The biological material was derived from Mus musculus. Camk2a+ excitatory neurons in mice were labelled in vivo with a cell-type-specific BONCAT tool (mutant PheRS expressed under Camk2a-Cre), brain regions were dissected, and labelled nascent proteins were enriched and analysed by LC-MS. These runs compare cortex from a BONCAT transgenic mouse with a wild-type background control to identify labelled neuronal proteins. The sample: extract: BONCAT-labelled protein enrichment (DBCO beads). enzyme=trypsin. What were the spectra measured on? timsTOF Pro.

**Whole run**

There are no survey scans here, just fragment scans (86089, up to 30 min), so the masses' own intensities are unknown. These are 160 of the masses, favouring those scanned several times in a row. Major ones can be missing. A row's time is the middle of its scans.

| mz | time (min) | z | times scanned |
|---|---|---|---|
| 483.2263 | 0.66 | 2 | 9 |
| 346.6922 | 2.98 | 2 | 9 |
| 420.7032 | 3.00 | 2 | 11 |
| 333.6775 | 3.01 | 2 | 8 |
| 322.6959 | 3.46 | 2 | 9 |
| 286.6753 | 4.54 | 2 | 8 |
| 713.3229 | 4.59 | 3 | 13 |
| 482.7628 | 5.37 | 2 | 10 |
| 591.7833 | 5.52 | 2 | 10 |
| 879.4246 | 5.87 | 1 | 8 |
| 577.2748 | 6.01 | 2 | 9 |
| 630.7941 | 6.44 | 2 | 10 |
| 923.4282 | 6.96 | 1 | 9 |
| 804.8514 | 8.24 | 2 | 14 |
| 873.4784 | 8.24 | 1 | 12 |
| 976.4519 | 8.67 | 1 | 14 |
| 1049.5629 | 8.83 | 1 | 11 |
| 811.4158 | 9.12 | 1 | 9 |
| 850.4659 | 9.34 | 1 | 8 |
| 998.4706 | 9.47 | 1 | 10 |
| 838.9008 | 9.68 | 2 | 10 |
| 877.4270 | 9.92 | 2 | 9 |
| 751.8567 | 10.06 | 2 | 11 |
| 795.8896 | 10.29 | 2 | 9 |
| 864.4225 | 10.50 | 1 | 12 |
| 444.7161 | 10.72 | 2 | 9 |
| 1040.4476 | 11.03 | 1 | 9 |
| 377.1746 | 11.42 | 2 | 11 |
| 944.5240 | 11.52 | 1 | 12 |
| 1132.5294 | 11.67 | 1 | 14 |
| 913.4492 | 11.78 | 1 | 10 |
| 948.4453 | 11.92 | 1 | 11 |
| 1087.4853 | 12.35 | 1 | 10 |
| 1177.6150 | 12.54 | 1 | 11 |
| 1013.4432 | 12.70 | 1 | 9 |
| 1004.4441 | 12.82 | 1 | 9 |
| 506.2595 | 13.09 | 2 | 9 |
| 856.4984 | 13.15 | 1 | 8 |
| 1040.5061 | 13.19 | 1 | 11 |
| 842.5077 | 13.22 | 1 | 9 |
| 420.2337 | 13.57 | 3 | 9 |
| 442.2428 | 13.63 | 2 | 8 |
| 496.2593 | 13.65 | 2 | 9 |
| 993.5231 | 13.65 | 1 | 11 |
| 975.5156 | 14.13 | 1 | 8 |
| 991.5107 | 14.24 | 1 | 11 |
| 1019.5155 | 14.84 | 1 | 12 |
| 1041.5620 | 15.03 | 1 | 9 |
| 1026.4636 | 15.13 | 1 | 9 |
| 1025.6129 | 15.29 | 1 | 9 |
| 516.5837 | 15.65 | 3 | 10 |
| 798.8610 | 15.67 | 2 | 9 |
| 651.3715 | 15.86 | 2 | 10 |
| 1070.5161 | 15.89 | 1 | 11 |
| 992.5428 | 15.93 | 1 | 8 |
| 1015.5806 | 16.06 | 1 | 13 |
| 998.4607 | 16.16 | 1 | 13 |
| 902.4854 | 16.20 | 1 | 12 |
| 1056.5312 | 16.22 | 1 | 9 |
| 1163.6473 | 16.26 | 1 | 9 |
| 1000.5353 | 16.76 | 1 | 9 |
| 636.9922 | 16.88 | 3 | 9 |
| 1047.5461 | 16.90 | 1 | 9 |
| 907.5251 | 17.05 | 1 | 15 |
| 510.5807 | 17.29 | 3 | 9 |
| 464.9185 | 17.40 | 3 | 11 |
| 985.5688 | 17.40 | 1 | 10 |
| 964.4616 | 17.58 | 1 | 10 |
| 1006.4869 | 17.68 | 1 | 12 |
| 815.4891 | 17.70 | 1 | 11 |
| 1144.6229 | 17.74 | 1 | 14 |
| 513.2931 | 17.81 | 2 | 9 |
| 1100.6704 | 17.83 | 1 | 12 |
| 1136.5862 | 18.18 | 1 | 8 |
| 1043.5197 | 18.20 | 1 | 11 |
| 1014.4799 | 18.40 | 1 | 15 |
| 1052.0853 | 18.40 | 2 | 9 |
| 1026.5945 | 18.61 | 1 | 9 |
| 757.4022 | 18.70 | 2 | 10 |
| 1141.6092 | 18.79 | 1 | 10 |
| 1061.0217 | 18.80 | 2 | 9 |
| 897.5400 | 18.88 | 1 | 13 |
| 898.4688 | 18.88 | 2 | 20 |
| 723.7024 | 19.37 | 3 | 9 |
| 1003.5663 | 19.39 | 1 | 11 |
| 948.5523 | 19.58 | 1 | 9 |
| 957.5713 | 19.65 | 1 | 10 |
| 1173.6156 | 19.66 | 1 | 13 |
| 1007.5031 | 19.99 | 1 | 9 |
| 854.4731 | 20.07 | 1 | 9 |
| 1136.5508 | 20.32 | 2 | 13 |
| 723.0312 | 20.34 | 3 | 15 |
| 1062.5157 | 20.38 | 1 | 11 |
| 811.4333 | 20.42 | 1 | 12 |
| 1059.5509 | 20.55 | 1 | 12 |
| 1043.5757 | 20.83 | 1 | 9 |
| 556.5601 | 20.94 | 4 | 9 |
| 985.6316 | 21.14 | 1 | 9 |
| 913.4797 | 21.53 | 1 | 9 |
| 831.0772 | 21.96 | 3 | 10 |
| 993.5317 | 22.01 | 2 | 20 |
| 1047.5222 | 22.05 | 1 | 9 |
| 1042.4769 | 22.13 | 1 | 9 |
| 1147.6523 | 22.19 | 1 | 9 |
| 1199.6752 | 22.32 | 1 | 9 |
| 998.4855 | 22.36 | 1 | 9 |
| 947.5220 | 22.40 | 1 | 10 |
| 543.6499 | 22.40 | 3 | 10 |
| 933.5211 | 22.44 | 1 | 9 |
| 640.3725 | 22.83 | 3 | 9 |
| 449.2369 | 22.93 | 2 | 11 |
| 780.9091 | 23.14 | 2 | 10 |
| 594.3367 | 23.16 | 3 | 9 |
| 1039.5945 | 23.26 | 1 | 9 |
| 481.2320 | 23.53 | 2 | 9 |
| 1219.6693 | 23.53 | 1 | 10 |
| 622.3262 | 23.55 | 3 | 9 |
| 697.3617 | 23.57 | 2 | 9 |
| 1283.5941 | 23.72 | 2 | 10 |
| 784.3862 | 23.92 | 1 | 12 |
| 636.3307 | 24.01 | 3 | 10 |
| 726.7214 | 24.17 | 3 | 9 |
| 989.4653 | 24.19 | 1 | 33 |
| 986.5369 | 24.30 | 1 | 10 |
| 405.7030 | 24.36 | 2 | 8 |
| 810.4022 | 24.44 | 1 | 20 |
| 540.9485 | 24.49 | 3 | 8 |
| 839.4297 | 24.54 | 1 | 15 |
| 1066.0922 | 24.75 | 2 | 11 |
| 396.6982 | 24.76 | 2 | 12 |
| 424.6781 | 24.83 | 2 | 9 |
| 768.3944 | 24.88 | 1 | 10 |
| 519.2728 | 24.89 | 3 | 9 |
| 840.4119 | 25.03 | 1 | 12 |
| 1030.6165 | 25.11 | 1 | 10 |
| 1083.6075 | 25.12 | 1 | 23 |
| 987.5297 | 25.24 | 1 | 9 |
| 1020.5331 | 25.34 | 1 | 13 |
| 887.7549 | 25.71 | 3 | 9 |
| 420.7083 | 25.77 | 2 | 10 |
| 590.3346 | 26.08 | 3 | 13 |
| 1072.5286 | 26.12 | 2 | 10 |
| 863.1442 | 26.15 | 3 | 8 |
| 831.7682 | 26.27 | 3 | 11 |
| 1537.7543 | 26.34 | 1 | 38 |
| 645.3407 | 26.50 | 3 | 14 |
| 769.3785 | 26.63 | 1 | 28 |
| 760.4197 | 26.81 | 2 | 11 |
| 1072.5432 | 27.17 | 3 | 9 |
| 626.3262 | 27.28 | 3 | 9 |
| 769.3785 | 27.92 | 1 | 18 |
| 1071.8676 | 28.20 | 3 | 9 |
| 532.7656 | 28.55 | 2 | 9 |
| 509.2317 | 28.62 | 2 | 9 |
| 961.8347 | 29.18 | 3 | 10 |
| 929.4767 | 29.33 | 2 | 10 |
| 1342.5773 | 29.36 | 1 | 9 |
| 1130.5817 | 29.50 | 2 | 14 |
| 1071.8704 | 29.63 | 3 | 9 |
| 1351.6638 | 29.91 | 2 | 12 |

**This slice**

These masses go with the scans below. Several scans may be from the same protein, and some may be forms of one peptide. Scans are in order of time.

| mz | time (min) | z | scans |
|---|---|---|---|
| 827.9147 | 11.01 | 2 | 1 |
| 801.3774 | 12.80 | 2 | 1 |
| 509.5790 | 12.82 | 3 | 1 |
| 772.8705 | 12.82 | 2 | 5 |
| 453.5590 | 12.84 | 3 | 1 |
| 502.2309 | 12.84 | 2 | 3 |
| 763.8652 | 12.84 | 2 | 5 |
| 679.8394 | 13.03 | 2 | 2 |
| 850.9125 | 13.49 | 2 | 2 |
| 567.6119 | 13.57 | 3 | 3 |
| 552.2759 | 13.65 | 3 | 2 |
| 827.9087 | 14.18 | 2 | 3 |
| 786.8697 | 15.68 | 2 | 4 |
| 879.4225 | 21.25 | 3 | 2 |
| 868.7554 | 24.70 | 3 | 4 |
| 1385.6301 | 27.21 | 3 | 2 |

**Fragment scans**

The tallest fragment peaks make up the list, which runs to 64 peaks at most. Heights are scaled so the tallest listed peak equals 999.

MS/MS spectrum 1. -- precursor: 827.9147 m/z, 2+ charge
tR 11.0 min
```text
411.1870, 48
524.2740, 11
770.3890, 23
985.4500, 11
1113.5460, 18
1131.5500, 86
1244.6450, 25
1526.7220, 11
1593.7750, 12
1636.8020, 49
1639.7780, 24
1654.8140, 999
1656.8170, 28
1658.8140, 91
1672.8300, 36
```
Proposed peptide: (pyro)-EGLELPEDEEEKKK
Assignment confidence: less likely
Fragment assignments: b4 = 411.19 | b5 = 524.27 | y9-H2O = 1113.55 | y9 = 1131.55 | y10 = 1244.65 | precursor = 1654.81

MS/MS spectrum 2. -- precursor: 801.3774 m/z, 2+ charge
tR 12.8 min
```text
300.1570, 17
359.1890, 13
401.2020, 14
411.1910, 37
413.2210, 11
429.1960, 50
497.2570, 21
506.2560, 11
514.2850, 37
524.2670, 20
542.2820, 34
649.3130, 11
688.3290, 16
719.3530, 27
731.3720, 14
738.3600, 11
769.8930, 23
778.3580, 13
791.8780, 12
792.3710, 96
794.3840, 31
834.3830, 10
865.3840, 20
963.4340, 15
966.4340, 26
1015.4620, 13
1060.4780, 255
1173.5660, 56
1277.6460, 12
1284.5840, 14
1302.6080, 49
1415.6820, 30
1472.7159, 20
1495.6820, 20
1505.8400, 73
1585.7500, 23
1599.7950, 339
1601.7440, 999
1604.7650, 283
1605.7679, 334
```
Proposed peptide: EGLELPEDEEEK(cam)K
Assignment confidence: less likely
Other contenders: EGLELPEDE(cam)EEKK (less likely); EGLELPEDEEE(cam)KK (less likely); EGLELPEDEE(cam)EKK (less likely)
The peaks do not settle the modification site.
Fragment assignments, assuming the first: b3 = 300.16 | a4 = 401.20 | b4-H2O = 411.19 | b4 = 429.20 | a5 = 514.29 | b5-H2O = 524.27 | b5 = 542.28 | y5 = 719.35 | precursor-H2O 2+ = 792.37 | y6 = 834.38 | b8-H2O = 865.38 | y7 = 963.43 | y8 = 1060.48 | y9 = 1173.57 | y10-H2O = 1284.58 | y10 = 1302.61 | y11 = 1415.68 | y12 = 1472.72 | precursor = 1601.74

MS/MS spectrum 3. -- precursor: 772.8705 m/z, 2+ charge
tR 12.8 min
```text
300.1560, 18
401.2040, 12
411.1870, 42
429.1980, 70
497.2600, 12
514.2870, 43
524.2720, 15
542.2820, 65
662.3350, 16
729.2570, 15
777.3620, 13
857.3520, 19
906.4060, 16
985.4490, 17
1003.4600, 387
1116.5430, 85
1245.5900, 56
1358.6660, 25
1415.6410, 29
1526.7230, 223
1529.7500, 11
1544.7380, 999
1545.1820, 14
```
Proposed peptide: EGLELPEDEEEKK
Assignment confidence: almost certain
Fragment assignments: b3 = 300.16 | a4 = 401.20 | b4-H2O = 411.19 | b4 = 429.20 | a5 = 514.29 | b5-H2O = 524.27 | b5 = 542.28 | y5 = 662.34 | int(PEDEEE) = 729.26 | y6 = 777.36 | y7 = 906.41 | y8-H2O = 985.45 | y8 = 1003.46 | y9 = 1116.54 | y10 = 1245.59 | y11 = 1358.67 | precursor = 1544.74

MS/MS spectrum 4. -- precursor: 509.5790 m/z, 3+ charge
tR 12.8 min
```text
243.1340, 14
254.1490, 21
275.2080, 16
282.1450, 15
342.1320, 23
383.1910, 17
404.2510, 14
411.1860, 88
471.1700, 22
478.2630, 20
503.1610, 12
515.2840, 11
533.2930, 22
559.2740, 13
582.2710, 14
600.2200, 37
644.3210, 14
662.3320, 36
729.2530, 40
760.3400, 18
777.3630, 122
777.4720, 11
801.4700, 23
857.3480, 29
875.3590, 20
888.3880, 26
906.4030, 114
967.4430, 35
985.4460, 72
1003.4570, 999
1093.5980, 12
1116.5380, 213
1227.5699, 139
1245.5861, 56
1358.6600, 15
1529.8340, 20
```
Against scan 3, this peptide measures about 18.01 Da lighter. The peaks in common include that scan's y5, y6, y7, y8, y9, y10 and y11. Moved by the same mass: scan 3's b3 to 282.15, b4 to 411.19.
Proposed peptide: (pyro)-EGLELPEDEEEKK
Assignment confidence: more likely than not
Fragment assignments: int(LE) = 243.13 | a3 = 254.15 | y2 = 275.21 | b3 = 282.15 | int(PED) = 342.13 | a4 = 383.19 | y3 = 404.25 | b4 = 411.19 | int(PEDE) = 471.17 | int(EDEE) = 503.16 | y4-H2O = 515.28 | y4 = 533.29 | y5-H2O = 644.32 | y5 = 662.33 | int(PEDEEE) = 729.25 | y6-NH3 = 760.34 | y6 = 777.36 | y7-H2O = 888.39 | y7 = 906.40 | y8-H2O = 985.45 | y8 = 1003.46 | y9 = 1116.54 | y10-H2O = 1227.57 | y10 = 1245.59 | y11 = 1358.66

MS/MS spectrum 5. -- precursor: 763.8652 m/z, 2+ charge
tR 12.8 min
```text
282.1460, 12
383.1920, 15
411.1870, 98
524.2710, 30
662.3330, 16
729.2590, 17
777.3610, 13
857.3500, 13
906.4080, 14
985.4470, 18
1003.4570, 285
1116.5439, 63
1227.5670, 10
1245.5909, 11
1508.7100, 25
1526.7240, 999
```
Relative to scan 3, this peptide measures about 18.01 Da lighter. The peaks in common include scan 3's y5, y6, y7, y8, y9 and y10. Moved by the same mass: scan 3's b3 to 282.15, b4 to 411.19, b5 to 524.27.
Proposed peptide: (pyro)-EGLELPEDEEEKK
Assignment confidence: more likely than not
Fragment assignments: b3 = 282.15 | a4 = 383.19 | b4 = 411.19 | b5 = 524.27 | y5 = 662.33 | int(PEDEEE) = 729.26 | y6 = 777.36 | y7 = 906.41 | y8-H2O = 985.45 | y8 = 1003.46 | y9 = 1116.54 | y10-H2O = 1227.57 | y10 = 1245.59 | precursor = 1526.72

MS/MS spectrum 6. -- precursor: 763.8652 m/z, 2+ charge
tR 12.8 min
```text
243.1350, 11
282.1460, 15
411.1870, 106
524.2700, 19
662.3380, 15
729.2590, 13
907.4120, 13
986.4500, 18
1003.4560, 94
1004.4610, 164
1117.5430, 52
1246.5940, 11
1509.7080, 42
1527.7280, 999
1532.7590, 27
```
Proposed peptide: E(-h2o)GLELPEDEEEKK
Assignment confidence: less likely
Other contenders: EGLE(-h2o)LPEDEEEKK (less likely)
The peaks do not settle the modification site.
Fragment assignments, assuming the first: b3 = 282.15 | b4 = 411.19 | b5 = 524.27 | y5 = 662.34 | y8 = 1003.46

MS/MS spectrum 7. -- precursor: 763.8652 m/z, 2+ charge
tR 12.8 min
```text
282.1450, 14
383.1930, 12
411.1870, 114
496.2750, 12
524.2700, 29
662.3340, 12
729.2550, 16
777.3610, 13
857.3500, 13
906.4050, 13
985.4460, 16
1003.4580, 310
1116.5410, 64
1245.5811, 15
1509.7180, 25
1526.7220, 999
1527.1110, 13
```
Against scan 3, the neutral mass is about 18.01 Da lighter. Recurring here: scan 3's y5, y6, y7, y8, y9 and y10. Shifted by that mass: scan 3's b3 to 282.15, b4 to 411.19, b5 to 524.27.
Proposed peptide: (pyro)-EGLELPEDEEEKK
Assignment confidence: more likely than not
Fragment assignments: b3 = 282.15 | a4 = 383.19 | b4 = 411.19 | a5 = 496.28 | b5 = 524.27 | y5 = 662.33 | int(PEDEEE) = 729.26 | y6 = 777.36 | y7 = 906.41 | y8-H2O = 985.45 | y8 = 1003.46 | y9 = 1116.54 | y10 = 1245.58 | precursor = 1526.72

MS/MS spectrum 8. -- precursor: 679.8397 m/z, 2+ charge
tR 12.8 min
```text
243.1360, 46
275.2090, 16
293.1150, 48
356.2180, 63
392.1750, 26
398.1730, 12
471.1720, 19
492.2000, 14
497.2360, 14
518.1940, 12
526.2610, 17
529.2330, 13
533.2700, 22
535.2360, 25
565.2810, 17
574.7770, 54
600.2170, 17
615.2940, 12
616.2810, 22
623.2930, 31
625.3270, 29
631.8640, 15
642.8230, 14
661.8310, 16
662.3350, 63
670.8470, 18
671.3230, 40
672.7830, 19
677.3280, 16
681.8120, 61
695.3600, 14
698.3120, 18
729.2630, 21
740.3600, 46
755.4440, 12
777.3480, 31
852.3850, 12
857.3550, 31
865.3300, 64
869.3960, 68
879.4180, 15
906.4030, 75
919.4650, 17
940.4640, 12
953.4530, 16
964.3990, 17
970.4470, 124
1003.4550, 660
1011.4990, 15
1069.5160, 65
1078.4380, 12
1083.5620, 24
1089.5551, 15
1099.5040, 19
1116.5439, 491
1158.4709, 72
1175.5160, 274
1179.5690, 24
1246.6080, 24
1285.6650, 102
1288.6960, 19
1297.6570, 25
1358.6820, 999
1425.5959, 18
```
Relative to scan 3, the neutral mass is about 186.06 Da lighter. Recurring here: that scan's y5, y7, y8 and y9. Moved by the same mass: scan 3's b4 to 243.14 (b2 here), b5 to 356.22 (b3 here).
Proposed peptide: LELPEDEEEKK
Assignment confidence: almost certain
Fragment assignments: b2 = 243.14 | y2 = 275.21 | b3 = 356.22 | int(PEDE) = 471.17 | int(PEDEE) = 600.22 | y10 2+ = 623.29 | y5 = 662.34 | precursor-NH3 2+ = 671.32 | y7 = 906.40 | y8 = 1003.46 | y9-NH3 = 1099.50 | y9 = 1116.54

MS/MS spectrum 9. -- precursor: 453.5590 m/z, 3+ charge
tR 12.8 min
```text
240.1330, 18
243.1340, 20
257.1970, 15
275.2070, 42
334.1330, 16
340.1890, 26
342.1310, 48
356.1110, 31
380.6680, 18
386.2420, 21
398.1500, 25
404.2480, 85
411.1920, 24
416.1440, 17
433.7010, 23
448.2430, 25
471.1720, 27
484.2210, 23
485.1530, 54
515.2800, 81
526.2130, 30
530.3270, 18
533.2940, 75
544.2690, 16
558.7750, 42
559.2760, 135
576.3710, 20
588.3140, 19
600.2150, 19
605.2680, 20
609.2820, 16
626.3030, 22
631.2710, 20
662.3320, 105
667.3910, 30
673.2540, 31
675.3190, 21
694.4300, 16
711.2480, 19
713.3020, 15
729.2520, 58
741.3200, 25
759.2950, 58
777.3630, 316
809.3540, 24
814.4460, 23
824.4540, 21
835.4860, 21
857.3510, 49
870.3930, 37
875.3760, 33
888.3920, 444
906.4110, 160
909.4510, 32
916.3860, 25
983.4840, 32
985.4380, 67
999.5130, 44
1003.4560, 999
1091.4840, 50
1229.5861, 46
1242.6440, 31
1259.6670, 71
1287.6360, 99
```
Same neutral mass as scan 8, in a different charge state and at about the same time. Recurring here: that scan's b2, y2, y5, y7 and y8.
Proposed peptide: LELPEDEEEKK
Assignment confidence: almost certain
Fragment assignments: b2 = 243.13 | y2-H2O = 257.20 | y2 = 275.21 | int(ELP) = 340.19 | int(PED) = 342.13 | y6-NH3 2+ = 380.67 | y3-H2O = 386.24 | y3 = 404.25 | int(PEDE) = 471.17 | y4-H2O = 515.28 | y4 = 533.29 | y9 2+ = 558.78 | int(PEDEE) = 600.22 | y5 = 662.33 | y6 = 777.36 | y7-H2O = 888.39 | y7 = 906.41 | y8-H2O = 985.44 | y8 = 1003.46

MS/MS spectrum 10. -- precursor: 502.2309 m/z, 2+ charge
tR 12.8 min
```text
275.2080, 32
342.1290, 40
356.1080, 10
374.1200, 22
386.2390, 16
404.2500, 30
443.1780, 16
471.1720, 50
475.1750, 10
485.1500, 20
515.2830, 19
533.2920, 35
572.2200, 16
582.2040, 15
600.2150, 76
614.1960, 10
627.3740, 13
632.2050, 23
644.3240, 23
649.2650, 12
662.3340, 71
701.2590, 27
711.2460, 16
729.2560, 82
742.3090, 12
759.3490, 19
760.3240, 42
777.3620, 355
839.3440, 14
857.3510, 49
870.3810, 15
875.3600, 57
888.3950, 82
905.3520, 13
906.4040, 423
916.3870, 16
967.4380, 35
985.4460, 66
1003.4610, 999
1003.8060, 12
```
Relative to scan 9, this peptide measures about 355.21 Da lighter. Shared peaks include that scan's y2, y3, y4, y5, y6 and y7.
Proposed peptide: PEDEEEKK
Assignment confidence: almost certain
Fragment assignments: y2 = 275.21 | b3 = 342.13 | int(EDE-H2O) = 356.11 | int(EDE) = 374.12 | y3-H2O = 386.24 | y3 = 404.25 | a4 = 443.18 | b4 = 471.17 | y4-H2O = 515.28 | y4 = 533.29 | a5 = 572.22 | b5-H2O = 582.20 | b5 = 600.22 | y5-H2O = 644.32 | y5 = 662.33 | a6 = 701.26 | b6-H2O = 711.25 | b6 = 729.26 | y6-H2O = 759.35 | y6 = 777.36 | b7-H2O = 839.34 | b7 = 857.35 | y7-H2O = 888.40 | y7 = 906.40 | precursor = 1003.46

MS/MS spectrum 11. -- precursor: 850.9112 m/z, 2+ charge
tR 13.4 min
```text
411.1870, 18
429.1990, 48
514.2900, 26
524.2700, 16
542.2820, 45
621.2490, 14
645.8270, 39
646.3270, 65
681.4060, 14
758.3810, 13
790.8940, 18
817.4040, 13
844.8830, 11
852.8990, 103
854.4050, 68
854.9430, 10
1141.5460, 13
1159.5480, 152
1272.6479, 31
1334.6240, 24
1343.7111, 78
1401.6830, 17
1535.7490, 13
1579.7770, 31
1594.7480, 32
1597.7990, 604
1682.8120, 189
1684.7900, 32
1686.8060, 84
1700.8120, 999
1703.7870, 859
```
Proposed peptide: EGLELPEDEEEK(fo)KK
Assignment confidence: less likely
Other contenders: EGLELPEDEEEKK(fo)K (less likely)
The peaks do not settle the modification site.
Fragment assignments, assuming the first: b4-H2O = 411.19 | b4 = 429.20 | a5 = 514.29 | b5-H2O = 524.27 | b5 = 542.28 | y9-H2O = 1141.55 | y9 = 1159.55 | y10 = 1272.65 | y11 = 1401.68

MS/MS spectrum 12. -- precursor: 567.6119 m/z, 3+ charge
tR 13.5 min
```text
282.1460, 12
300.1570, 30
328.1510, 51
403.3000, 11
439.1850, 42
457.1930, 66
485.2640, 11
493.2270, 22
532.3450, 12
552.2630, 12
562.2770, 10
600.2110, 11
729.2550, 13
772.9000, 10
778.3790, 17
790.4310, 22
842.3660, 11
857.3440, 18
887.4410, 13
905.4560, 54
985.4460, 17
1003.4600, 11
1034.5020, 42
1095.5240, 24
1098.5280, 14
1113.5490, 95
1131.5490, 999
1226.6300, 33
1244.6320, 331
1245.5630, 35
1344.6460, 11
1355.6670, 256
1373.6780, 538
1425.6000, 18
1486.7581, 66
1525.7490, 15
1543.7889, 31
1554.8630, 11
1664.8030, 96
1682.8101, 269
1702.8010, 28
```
Proposed peptide: (fo)-EGLELPEDEEEKKK
Assignment confidence: more likely than not
Fragment assignments: a3 = 300.16 | b3 = 328.15 | y3 = 403.30 | b4-H2O = 439.19 | b4 = 457.19 | y4 = 532.35 | b5-H2O = 552.26 | int(PEDEE) = 600.21 | int(PEDEEE) = 729.26 | y6 = 790.43 | y7-H2O = 887.44 | y7 = 905.46 | y8 = 1034.50 | y9-H2O = 1113.55 | y9 = 1131.55 | y10-H2O = 1226.63 | y10 = 1244.63 | y11-H2O = 1355.67 | y11 = 1373.68 | y12 = 1486.76 | y13-H2O = 1525.75 | y13 = 1543.79

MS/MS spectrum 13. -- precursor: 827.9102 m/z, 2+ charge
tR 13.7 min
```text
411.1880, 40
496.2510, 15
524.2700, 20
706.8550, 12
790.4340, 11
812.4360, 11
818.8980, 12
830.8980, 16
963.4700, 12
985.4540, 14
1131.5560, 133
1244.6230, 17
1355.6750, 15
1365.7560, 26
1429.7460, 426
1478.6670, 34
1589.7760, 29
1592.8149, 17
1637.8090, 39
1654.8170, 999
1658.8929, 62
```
Proposed peptide: EGLE(-h2o)LPEDEEEKKK
Assignment confidence: less likely
Other contenders: E(-h2o)GLELPEDEEEKKK (less likely)
The peaks do not settle the modification site.
Fragment assignments, assuming the first: b4 = 411.19 | b5 = 524.27 | y6 = 790.43 | precursor-H2O 2+ = 818.90 | y9 = 1131.56 | y10 = 1244.62 | y11 = 1355.68 | precursor = 1654.82

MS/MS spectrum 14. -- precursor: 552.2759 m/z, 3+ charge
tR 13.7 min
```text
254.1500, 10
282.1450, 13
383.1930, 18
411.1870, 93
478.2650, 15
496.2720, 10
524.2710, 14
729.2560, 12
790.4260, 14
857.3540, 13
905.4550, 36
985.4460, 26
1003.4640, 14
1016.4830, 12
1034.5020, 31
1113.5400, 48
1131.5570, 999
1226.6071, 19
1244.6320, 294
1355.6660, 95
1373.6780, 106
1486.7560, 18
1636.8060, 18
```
Proposed peptide: no peptide assigned

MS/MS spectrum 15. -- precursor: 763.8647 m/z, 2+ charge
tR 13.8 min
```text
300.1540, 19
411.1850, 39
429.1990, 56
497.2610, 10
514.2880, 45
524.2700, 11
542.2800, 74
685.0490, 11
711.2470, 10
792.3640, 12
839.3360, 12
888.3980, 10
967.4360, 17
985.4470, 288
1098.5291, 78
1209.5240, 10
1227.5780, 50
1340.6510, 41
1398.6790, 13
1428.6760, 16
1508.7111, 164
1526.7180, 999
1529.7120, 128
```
Proposed peptide: EGLELPED(-h2o)EEEKK
Assignment confidence: less likely
Other contenders: EGLELPEDEE(-h2o)EKK (less likely); EGLELPEDE(-h2o)EEKK (less likely); EGLELPEDEEE(-h2o)KK (less likely)
The peaks do not settle the modification site.
Fragment assignments, assuming the first: b3 = 300.15 | b4-H2O = 411.19 | b4 = 429.20 | a5 = 514.29 | b5-H2O = 524.27 | b5 = 542.28 | int(PED(-h2o)EEE) = 711.25 | y7 = 888.40 | y8-H2O = 967.44 | y8 = 985.45 | y9 = 1098.53 | y10 = 1227.58 | y11 = 1340.65 | precursor = 1526.72

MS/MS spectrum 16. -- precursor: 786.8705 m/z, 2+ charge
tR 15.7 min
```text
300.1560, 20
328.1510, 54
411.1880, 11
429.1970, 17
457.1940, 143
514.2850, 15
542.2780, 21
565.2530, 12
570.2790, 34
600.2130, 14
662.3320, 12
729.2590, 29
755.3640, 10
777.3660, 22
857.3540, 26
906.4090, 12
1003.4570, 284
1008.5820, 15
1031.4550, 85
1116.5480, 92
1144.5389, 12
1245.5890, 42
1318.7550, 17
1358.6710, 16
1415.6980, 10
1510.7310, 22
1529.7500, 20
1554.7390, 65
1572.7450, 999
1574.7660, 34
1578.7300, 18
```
Against scan 3, this peptide measures about 28.00 Da heavier. The peaks in common include that scan's y5, y6, y7, y8, y9, y10 and y11. Shifted by that mass: that scan's b3 to 328.15, b4 to 457.19, b5 to 570.28.
Proposed peptide: (fo)-EGLELPEDEEEKK
Assignment confidence: highly likely
Fragment assignments: a3 = 300.16 | b3 = 328.15 | a4 = 429.20 | b4 = 457.19 | b5 = 570.28 | int(PEDEE) = 600.21 | y5 = 662.33 | int(PEDEEE) = 729.26 | y6 = 777.37 | y7 = 906.41 | y8 = 1003.46 | y9 = 1116.55 | y10 = 1245.59 | y11 = 1358.67 | y12 = 1415.70

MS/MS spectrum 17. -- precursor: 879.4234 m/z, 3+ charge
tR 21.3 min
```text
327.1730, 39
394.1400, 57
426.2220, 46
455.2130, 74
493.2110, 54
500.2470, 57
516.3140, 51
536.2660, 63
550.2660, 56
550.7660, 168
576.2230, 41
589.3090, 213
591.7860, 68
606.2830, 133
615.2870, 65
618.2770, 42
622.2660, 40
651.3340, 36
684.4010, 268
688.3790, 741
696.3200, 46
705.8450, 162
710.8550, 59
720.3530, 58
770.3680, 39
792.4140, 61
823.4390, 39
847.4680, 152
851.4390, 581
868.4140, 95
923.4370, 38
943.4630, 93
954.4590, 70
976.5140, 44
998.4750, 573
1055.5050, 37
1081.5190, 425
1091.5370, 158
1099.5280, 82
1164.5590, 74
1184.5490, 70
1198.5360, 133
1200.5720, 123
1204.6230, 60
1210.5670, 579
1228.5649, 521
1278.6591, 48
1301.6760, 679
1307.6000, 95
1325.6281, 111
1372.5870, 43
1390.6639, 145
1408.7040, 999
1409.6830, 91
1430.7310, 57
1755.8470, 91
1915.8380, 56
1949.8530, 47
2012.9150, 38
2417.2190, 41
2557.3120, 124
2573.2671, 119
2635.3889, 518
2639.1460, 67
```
Proposed peptide: unknown

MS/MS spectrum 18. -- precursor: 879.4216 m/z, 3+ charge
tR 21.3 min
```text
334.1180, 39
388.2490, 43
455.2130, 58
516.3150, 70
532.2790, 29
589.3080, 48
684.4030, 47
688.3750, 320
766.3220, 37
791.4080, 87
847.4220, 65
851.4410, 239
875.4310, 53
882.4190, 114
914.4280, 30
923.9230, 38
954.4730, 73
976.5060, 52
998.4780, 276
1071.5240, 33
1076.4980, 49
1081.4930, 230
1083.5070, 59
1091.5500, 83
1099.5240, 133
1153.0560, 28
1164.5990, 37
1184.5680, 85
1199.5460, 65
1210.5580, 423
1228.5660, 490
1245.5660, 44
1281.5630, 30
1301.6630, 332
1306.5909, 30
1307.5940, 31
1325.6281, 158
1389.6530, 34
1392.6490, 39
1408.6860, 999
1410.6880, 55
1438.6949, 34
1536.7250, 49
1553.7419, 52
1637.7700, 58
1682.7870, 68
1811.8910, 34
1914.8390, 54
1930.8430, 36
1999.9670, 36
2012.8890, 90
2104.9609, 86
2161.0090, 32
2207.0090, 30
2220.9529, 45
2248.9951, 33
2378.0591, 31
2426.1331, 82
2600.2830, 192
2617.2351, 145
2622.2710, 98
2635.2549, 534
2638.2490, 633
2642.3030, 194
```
Proposed peptide: not identified

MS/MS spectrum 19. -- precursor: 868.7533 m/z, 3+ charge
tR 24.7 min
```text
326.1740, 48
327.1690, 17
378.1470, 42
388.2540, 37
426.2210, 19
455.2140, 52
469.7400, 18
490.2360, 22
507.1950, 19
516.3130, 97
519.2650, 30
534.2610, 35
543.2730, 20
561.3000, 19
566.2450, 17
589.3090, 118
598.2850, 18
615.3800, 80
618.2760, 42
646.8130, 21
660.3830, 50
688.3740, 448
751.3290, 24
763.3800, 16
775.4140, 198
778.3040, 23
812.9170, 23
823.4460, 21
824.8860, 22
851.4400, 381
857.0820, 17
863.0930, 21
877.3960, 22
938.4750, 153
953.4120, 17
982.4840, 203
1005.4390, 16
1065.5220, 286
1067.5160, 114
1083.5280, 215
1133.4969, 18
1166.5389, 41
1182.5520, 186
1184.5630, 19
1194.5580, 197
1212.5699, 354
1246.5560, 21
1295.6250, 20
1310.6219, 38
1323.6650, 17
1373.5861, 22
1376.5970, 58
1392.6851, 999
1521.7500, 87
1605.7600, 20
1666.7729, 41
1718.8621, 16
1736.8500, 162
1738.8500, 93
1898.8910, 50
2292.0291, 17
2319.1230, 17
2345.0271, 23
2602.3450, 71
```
Proposed peptide: RGFEVVYMTEPIDEYC(cam)VQQLK
Assignment confidence: almost certain
Fragment assignments: y3 = 388.25 | b7 2+ = 426.22 | int(EPID) = 455.21 | y7 2+ = 469.74 | b4 = 490.24 | y4 = 516.31 | y8 2+ = 534.26 | b5 = 589.31 | y5 = 615.38 | int(PIDEY) = 618.28 | a6 = 660.38 | b6 = 688.37 | y6 = 775.41 | int(PIDEYC(cam)) = 778.30 | a7 = 823.45 | b14-H2O 2+ = 824.89 | b7 = 851.44 | y7 = 938.48 | b8 = 982.48 | b9-H2O = 1065.52 | y8 = 1067.52 | b9 = 1083.53 | y9 = 1182.55 | b10-H2O = 1194.56 | b10 = 1212.57 | y10 = 1295.63 | y11 = 1392.69 | b14 = 1666.77 | b19 = 2345.03

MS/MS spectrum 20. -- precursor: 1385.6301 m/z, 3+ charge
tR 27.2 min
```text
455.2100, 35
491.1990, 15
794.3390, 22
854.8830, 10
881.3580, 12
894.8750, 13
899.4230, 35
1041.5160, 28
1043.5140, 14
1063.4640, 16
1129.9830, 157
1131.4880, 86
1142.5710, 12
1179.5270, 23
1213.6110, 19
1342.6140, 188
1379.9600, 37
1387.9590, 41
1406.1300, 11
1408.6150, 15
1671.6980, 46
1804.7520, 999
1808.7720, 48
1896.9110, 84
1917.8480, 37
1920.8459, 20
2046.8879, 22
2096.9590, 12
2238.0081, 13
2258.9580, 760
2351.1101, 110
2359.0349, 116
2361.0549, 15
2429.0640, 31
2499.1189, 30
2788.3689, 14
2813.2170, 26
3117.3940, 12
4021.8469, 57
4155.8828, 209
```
Proposed peptide: LGLGIDEDEVTAEEPSAAVPDEIPPLEGDEDASRM(ox)EEVD
Assignment confidence: highly likely
Fragment assignments: y4 = 491.20 | y6 = 794.34 | y7 = 881.36 | b10 = 1041.52 | y20 2+ = 1129.98 | b11 = 1142.57 | y21 2+ = 1179.53 | b12 = 1213.61 | b13 = 1342.61 | precursor-NH3 3+ = 1379.96 | y16 = 1804.75 | b19 = 1896.91 | y17 = 1917.85 | y18 = 2046.89 | b22 = 2238.01 | y20 = 2258.96 | b23 = 2351.11 | y22 = 2429.06 | y26 = 2813.22 | b38 = 4021.85

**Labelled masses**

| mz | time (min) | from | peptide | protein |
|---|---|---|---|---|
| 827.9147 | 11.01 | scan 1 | (pyro)-EGLELPEDEEEKKK (only a guess) | Hsp90ab1 (or a close relative), if the peptide is right |
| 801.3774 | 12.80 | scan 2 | EGLELPEDEEEK(cam)K (only a guess) | Hsp90ab1 (or a close relative), if the peptide is right |
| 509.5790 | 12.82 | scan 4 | (pyro)-EGLELPEDEEEKK (uncertain) | Hsp90ab1 (or a close relative), if the peptide is right |
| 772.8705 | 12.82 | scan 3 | EGLELPEDEEEKK | Hsp90ab1 (or a close relative) |
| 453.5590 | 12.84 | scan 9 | LELPEDEEEKK | Hsp90ab1 (or a close relative) |
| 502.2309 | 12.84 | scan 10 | PEDEEEKK | Hsp90ab1 (or a close relative) |
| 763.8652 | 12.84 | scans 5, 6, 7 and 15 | (pyro)-EGLELPEDEEEKK (uncertain) | Hsp90ab1 (or a close relative), if the peptide is right |
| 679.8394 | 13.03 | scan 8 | LELPEDEEEKK | Hsp90ab1 (or a close relative) |
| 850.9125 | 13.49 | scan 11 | EGLELPEDEEEK(fo)KK (only a guess) | Hsp90ab1 (or a close relative), if the peptide is right |
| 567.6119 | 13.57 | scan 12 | (fo)-EGLELPEDEEEKKK (uncertain) | Hsp90ab1 (or a close relative), if the peptide is right |
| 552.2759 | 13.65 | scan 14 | unlabelled | - |
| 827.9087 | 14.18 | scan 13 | EGLE(-h2o)LPEDEEEKKK (only a guess) | Hsp90ab1 (or a close relative), if the peptide is right |
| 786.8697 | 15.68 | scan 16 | (fo)-EGLELPEDEEEKK | Hsp90ab1 (or a close relative) |
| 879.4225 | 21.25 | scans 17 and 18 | unlabelled | - |
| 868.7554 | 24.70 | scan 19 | RGFEVVYMTEPIDEYC(cam)VQQLK | Hsp90ab1 |
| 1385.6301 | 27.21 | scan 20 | LGLGIDEDEVTAEEPSAAVPDEIPPLEGDEDASRM(ox)EEVD | Hsp90ab1 |

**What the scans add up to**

- Scans 3, 8, 9, 10, 16, 19 and 20: 5 peptides of Heat shock protein HSP 90-beta (Hsp90ab1, P11499). These scans cover residues 506-526, 539-551 and 686-724 of its 724 residues. 3 of the peptides could also come from a close relative. Scans 1, 2, 4, 5, 6, 7, 11, 12, 13 and 15 may belong here too.